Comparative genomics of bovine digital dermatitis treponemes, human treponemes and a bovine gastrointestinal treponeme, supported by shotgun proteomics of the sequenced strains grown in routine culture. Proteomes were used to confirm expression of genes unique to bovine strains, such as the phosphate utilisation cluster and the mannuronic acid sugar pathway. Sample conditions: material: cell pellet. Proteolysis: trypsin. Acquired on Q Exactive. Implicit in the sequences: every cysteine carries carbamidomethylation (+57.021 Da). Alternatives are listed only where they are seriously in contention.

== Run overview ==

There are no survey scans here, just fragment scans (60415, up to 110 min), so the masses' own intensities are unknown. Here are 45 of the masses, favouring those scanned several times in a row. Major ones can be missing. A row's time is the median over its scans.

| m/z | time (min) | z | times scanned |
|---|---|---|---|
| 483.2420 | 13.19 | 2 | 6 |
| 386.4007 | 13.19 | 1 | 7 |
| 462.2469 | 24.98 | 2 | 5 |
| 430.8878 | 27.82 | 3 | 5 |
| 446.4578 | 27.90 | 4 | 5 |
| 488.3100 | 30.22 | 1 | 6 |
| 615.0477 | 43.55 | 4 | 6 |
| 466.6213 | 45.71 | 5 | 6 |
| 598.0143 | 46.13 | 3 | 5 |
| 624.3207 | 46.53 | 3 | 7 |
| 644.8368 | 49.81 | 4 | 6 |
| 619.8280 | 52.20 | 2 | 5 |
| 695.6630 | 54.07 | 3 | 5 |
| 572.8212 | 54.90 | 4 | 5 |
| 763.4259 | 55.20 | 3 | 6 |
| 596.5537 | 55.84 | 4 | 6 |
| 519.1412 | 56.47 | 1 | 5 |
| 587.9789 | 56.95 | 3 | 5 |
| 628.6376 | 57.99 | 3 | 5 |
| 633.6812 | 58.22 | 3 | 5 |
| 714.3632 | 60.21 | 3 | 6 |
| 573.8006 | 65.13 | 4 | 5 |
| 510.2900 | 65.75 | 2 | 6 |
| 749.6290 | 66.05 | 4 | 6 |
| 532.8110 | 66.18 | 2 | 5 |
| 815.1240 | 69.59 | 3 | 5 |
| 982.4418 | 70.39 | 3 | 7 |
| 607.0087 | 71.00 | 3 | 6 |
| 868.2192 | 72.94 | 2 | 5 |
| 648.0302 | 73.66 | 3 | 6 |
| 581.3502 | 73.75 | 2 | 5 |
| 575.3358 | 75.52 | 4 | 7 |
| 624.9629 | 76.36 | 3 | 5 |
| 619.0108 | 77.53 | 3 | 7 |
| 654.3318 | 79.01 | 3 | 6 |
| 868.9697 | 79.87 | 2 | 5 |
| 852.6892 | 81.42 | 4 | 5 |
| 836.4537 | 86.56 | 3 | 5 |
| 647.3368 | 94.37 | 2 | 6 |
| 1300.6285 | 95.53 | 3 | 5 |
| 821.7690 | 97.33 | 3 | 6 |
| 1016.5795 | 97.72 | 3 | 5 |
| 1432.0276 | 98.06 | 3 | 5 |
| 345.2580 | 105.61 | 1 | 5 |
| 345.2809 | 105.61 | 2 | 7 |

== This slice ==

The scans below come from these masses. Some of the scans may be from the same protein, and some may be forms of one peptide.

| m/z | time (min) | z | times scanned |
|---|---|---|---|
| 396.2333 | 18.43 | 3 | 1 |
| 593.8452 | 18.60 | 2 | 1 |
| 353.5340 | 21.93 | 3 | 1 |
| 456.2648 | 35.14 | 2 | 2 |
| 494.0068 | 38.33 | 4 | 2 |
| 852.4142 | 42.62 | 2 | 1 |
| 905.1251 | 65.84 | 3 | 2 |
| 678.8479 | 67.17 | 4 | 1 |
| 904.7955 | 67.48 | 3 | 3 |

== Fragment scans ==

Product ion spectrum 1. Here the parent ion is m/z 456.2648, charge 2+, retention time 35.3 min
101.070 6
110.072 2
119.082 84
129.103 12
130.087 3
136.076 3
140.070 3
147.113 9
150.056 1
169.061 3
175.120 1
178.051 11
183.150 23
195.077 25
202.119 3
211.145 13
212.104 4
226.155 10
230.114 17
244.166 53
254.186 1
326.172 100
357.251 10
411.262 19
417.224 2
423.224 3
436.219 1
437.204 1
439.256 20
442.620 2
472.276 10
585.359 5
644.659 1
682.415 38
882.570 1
Assignment: TQPIDLPK - near certain
From: Phospho-sugar mutase (pgcA, A0A0B7H150, Treponema phagedenis)
Fragment ions:
y1: 147.113
y2: 244.166
y3: 357.251
y4: 472.276
y5: 585.359
y6: 682.415
b2: 230.114
y1-H2O: 129.103
y1-NH3: 130.087
y2-H2O: 226.155
b2-H2O: 212.104
b4-NH3: 423.224
a2: 202.119
int(PID): 326.172
int(PIDL): 439.256
immonium Q: 101.070

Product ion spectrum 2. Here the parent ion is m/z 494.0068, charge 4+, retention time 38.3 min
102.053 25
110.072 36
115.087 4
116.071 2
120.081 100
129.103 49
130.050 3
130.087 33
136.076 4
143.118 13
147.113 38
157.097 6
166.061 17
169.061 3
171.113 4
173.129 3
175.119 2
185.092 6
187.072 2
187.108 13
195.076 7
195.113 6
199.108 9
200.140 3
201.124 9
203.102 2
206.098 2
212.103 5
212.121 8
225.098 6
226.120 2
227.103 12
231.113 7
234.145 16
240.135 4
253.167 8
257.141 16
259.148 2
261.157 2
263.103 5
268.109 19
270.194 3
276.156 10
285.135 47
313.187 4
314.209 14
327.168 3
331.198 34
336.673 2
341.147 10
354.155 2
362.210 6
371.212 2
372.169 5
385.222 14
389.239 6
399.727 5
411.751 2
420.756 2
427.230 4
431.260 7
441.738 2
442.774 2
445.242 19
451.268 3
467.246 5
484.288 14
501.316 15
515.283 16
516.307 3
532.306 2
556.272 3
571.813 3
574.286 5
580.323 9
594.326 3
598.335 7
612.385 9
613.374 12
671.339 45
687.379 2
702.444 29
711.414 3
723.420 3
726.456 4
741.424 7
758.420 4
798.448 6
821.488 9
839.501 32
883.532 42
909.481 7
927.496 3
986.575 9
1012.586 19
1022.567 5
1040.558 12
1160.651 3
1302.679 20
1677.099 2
Assignment: IRDVKEGIEFDPENPSK - near certain
From: Phospho-sugar mutase (pgcA, A0A0B7H150, Treponema phagedenis)
Fragment ions:
y1: 147.113
y2: 234.145
y3: 331.198
y4: 445.242
y5: 574.286
y6: 671.339
b2: 270.194
b3: 385.222
b4: 484.288
b5: 612.385
b6: 741.424
b6^2: 371.212
b7: 798.448
b7^2: 399.727
b10^2: 594.326
b11: 1302.679
b12^3: 467.246
y1-H2O: 129.103
y1-NH3: 130.087
y3-H2O: 313.187
y3-H2O^2: 157.097
y4-H2O: 427.230
y5-H2O: 556.272
y6-H2O^2: 327.168
b2-NH3: 253.167
b6-H2O: 723.420
b6-H2O^2: 362.210
b9-H2O: 1022.567
int(PEN): 341.147
immonium F: 120.081
Probably mixed in: FHSLLLEK (2+), giving y2 276.156, b2 285.135, b3 372.169, y3 389.239, b5 598.335, y6 702.444, y7 839.501

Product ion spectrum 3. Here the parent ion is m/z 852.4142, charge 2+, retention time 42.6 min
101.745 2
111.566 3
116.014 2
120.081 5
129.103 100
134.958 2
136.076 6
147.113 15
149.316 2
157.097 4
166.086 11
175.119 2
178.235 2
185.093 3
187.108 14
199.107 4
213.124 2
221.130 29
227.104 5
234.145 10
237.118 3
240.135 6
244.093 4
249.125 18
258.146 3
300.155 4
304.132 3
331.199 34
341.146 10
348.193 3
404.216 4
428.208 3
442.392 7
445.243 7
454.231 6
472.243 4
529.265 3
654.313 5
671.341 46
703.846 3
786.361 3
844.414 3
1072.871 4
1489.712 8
Against scan 2, the neutral mass is about 269.18 Da lighter. Recurring here: scan 2's y1, y2, y3, y4 and y6. Shifted by that mass: that scan's b6 to 472.243 (b4 here), b7 to 529.265 (b5 here).
Assignment: DVKEGIEFDPENPSK - near certain
From: Phospho-sugar mutase (pgcA, A0A0B7H150, Treponema phagedenis)
Fragment ions:
y1: 147.113
y2: 234.145
y3: 331.199
y4: 445.243
y6: 671.341
y7: 786.361
y13: 1489.712
b4: 472.243
b5: 529.265
y1-H2O: 129.103
y4-NH3: 428.208
y6-NH3: 654.313
b4-H2O: 454.231
a2: 187.108
int(EGI): 300.155
int(PEN): 341.146
immonium F: 120.081

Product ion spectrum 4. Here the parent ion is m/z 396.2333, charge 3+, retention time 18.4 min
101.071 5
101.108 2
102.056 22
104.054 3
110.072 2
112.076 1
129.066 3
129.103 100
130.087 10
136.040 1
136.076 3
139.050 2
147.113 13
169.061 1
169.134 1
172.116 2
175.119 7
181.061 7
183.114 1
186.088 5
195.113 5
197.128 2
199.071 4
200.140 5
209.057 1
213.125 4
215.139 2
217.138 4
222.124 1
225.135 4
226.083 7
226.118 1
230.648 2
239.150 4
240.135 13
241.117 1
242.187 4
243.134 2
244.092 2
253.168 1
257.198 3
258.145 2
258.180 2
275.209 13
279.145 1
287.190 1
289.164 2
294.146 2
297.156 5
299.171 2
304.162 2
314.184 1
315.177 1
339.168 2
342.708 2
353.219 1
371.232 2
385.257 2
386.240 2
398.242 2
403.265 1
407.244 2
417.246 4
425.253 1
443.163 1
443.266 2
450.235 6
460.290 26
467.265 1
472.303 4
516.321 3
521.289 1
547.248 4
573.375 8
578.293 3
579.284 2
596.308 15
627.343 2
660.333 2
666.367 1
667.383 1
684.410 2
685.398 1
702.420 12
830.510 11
Assignment: ENLKELGQKK - near certain
From: Phospho-sugar mutase (pgcA, A0A0B7H150, Treponema phagedenis)
Fragment ions:
y1: 147.113
y2: 275.209
y3: 403.265
y4: 460.290
y4^2: 230.648
y5: 573.375
y5^2: 287.190
y6: 702.420
y7: 830.510
y8^2: 472.303
y9^3: 353.219
b2: 244.092
y1-H2O: 129.103
y1-NH3: 130.087
y2-H2O: 257.198
y2-NH3: 258.180
y3-H2O: 385.257
y3-NH3: 386.240
y4-NH3: 443.266
y6-H2O: 684.410
y6-NH3: 685.398
y6-H2O^2: 342.708
y7-NH3^2: 407.244
b2-H2O: 226.083
b3-H2O: 339.168
b4-H2O: 467.265
b5-H2O: 596.308
a1: 102.056
int(LGQ): 299.171
int(GQK): 314.184
int(LKE): 371.232
immonium Q: 101.071
immonium K: 101.108

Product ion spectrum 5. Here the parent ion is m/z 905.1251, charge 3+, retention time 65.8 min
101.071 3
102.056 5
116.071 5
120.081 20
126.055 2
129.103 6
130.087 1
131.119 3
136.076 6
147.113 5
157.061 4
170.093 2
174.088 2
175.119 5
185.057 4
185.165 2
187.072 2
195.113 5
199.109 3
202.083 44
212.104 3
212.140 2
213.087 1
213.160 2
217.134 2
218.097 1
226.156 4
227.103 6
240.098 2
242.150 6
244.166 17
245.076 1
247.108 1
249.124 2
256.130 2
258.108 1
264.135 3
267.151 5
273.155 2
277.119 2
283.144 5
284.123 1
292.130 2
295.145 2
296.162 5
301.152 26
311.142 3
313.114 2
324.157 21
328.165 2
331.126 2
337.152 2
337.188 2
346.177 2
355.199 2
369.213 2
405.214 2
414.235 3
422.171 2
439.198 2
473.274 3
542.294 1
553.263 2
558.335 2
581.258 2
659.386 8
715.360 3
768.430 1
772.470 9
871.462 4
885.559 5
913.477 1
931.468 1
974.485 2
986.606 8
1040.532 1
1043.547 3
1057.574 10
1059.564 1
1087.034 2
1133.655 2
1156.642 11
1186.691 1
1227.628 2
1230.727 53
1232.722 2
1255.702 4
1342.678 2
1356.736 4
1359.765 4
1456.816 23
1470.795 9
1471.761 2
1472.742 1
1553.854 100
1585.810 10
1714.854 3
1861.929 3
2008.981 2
Assignment: SNVLQYFFEN[Deamidated]NTVVSVRPSGTEPK - likely; else SNVLQYFFENN[Deamidated]TVVSVRPSGTEPK - long shot
From: Phospho-sugar mutase (pgcA, A0A0B7H150, Treponema phagedenis)
Fragment ions (first sequence):
y1: 147.113
y2: 244.166
y7: 715.360
y8: 871.462
y10: 1057.574
y11: 1156.642
y12: 1255.702
y13: 1356.736
y14: 1470.795
y15: 1585.810
y16: 1714.854
y17: 1861.929
y17^2: 931.468
y18: 2008.981
b2: 202.083
b3: 301.152
b4: 414.235
b5: 542.294
y1-H2O: 129.103
y1-NH3: 130.087
y2-H2O: 226.156
y3-H2O: 355.199
y10-NH3: 1040.532
b2-NH3: 185.057
b3-H2O: 283.144
b3-NH3: 284.123
a2: 174.088
a3: 273.155
int(N[Deamidated]NT-H2O): 313.114
int(N[Deamidated]NT): 331.126
int(LQY): 405.214
int(QYF): 439.198
immonium Q: 101.071
immonium E: 102.056
immonium F: 120.081
immonium Y: 136.076

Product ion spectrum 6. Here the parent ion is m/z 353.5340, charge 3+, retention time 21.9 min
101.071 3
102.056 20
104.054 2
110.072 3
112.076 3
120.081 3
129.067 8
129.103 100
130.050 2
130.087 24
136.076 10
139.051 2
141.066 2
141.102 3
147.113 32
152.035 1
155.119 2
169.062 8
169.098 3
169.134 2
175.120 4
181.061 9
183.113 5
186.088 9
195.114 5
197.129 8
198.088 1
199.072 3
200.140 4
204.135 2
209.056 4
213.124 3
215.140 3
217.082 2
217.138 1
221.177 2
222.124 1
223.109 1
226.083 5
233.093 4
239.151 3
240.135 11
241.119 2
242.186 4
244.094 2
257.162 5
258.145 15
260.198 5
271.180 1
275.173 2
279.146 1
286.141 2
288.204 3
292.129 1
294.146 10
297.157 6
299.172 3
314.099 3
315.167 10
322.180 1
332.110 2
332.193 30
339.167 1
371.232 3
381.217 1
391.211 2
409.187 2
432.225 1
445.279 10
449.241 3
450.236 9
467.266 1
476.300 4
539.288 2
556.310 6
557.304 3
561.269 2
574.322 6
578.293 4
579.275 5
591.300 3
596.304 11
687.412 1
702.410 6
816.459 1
Against scan 4, the neutral mass is about 128.10 Da lighter. Shared peaks include that scan's b2 and y1. Moved by the same mass: that scan's y3 to 275.173 (y2 here), y4 to 332.193 (y3 here), y5 to 445.279 (y4 here), y6 to 574.322 (y5 here), y7 to 702.410 (y6 here).
Assignment: ENLKELGQK - near certain
From: Phospho-sugar mutase (pgcA, A0A0B7H150, Treponema phagedenis)
Fragment ions:
y1: 147.113
y2: 275.173
y3: 332.193
y4: 445.279
y5: 574.322
y6: 702.410
b2: 244.094
y1-H2O: 129.103
y1-NH3: 130.087
y2-H2O: 257.162
y2-NH3: 258.145
y3-NH3: 315.167
y5-H2O: 556.310
b2-H2O: 226.083
b3-H2O: 339.167
b4-H2O: 467.266
b5-H2O: 596.304
a1: 102.056
int(LGQ): 299.172
int(LKE): 371.232
immonium Q: 101.071

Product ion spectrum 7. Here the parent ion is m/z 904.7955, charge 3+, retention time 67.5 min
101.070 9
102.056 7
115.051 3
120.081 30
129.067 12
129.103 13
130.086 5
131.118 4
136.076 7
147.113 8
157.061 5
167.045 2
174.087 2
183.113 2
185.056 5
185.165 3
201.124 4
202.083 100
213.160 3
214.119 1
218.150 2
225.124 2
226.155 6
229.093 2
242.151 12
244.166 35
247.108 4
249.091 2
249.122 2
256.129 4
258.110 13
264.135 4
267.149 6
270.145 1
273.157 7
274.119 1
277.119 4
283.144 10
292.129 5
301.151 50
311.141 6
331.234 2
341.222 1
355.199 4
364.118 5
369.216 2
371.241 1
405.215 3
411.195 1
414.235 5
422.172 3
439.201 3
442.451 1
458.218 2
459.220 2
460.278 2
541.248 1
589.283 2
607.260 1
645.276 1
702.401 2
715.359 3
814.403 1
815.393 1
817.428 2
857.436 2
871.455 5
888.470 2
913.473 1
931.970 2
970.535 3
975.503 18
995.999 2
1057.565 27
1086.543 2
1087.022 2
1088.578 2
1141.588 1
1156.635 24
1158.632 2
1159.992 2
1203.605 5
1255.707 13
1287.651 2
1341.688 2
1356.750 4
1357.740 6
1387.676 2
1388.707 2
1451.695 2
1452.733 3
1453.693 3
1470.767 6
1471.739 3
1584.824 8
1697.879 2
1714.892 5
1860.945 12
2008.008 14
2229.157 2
Assignment: SNVLQYFFENNTVVSVRPSGTEPK - near certain
From: Phospho-sugar mutase (pgcA, A0A0B7H150, Treponema phagedenis)
Fragment ions:
y1: 147.113
y2: 244.166
y7: 715.359
y8: 871.455
y9: 970.535
y10: 1057.565
y11: 1156.635
y12: 1255.707
y13: 1356.750
y15: 1584.824
y16^2: 857.436
y17: 1860.945
y18: 2008.008
b2: 202.083
b3: 301.151
b4: 414.235
y1-H2O: 129.103
y1-NH3: 130.086
y2-H2O: 226.155
y3-H2O: 355.199
y18-NH3^2: 995.999
b2-NH3: 185.056
b3-H2O: 283.144
a2: 174.087
a3: 273.157
int(TV-H2O): 183.113
int(VL-CO): 185.165
int(TV): 201.124
int(VL): 213.160
int(NV): 214.119
int(NN): 229.093
int(LQ): 242.151
int(FE-CO): 249.122
int(QY-CO): 264.135
int(FE): 277.119
int(QY): 292.129
int(YF): 311.141
int(VLQ): 341.222
int(LQY): 405.215
int(QYF): 439.201
immonium Q: 101.070
immonium E: 102.056
immonium F: 120.081
immonium Y: 136.076
Probably mixed in: GAEVTM[Oxidation]DISADLEELAK (2+), giving b2 129.067, y2 218.150, b3 258.110, y3 331.234, y4 460.278, y6 702.401, y7 817.428, y8 888.470, y9 975.503, y10 1088.578, y11 1203.605, y13 1451.695

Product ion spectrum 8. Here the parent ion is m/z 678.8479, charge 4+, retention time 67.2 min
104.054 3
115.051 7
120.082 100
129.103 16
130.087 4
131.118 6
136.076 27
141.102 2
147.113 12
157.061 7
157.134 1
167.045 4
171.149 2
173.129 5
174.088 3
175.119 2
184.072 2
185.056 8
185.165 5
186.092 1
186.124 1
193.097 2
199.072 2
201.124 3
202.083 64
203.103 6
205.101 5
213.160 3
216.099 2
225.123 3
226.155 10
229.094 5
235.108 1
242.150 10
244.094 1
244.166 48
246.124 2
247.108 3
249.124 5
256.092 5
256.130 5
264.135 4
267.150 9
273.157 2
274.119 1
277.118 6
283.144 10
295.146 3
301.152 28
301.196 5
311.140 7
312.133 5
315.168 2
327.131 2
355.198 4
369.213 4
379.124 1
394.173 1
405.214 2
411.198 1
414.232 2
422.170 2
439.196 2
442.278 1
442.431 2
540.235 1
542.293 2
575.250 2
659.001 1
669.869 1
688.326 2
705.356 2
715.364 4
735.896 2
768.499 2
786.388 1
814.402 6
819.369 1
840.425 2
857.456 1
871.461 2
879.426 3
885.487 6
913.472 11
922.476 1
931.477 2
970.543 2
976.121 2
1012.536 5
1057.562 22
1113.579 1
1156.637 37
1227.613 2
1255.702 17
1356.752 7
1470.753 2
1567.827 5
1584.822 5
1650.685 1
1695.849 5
The same neutral mass as scan 7, at another charge and at about the same time. Recurring here: scan 7's y8, y9, y10, y11, y12, y13, y15 and y16^2.
Assignment: SNVLQYFFENNTVVSVRPSGTEPK - near certain
From: Phospho-sugar mutase (pgcA, A0A0B7H150, Treponema phagedenis)
Fragment ions:
y1: 147.113
y2: 244.166
y7: 715.364
y8: 871.461
y9: 970.543
y10: 1057.562
y11: 1156.637
y12: 1255.702
y13: 1356.752
y14^2: 735.896
y15: 1584.822
y16^2: 857.456
b2: 202.083
b3: 301.152
b4: 414.232
b5: 542.293
b6: 705.356
y1-H2O: 129.103
y1-NH3: 130.087
y2-H2O: 226.155
y3-H2O: 355.198
y13-H2O^2: 669.869
y15-NH3: 1567.827
y16-H2O: 1695.849
y17-NH3^2: 922.476
b2-H2O: 184.072
b2-NH3: 185.056
b3-H2O: 283.144
b6-NH3: 688.326
a2: 174.088
a3: 273.157
int(TV-CO): 173.129
int(VL-CO): 185.165
int(TV): 201.124
int(VL): 213.160
int(NT): 216.099
int(NN): 229.094
int(LQ): 242.150
int(EN): 244.094
int(FE-CO): 249.124
int(FF-CO): 267.150
int(FE): 277.118
int(FF): 295.146
int(YF): 311.140
int(NTV): 315.168
int(LQY): 405.214
int(QYF): 439.196
int(VSVR): 442.278
immonium F: 120.082
immonium Y: 136.076

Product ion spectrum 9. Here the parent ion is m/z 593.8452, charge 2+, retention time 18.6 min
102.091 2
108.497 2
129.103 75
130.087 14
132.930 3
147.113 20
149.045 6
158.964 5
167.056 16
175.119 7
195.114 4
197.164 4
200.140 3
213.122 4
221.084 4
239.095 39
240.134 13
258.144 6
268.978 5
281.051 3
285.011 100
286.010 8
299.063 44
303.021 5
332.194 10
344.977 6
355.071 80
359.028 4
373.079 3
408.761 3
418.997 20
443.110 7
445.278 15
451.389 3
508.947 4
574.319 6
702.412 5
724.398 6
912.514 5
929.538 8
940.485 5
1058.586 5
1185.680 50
Against scan 6, the neutral mass is about 128.10 Da heavier. Recurring here: that scan's y1, y3, y4, y5 and y6.
Assignment: KENLKELGQK - near certain
From: Phospho-sugar mutase (pgcA, A0A0B7H150, Treponema phagedenis)
Fragment ions:
y1: 147.113
y3: 332.194
y4: 445.278
y5: 574.319
y6: 702.412
y8: 929.538
y9: 1058.586
b2: 258.144
b8: 912.514
y1-H2O: 129.103
y1-NH3: 130.087
b2-H2O: 240.134
b6-H2O: 724.398

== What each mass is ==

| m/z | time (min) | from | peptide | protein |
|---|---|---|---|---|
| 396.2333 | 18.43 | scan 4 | ENLKELGQKK | pgcA |
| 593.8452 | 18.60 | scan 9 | KENLKELGQK | pgcA |
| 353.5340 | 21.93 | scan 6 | ENLKELGQK | pgcA |
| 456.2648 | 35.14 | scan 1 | TQPIDLPK | pgcA |
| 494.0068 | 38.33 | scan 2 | IRDVKEGIEFDPENPSK | pgcA |
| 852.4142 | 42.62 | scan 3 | DVKEGIEFDPENPSK | pgcA |
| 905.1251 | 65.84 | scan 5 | SNVLQYFFEN[Deamidated]NTVVSVRPSGTEPK (site uncertain) | pgcA |
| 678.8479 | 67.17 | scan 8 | SNVLQYFFENNTVVSVRPSGTEPK | pgcA |
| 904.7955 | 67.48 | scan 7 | SNVLQYFFENNTVVSVRPSGTEPK | pgcA |

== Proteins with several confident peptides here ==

- Scans 1, 2, 3, 4, 5, 6, 7, 8 and 9: 7 peptides of Phospho-sugar mutase (pgcA, A0A0B7H150, Treponema phagedenis). These scans cover residues 486-496 and 500-548 of its 585 residues.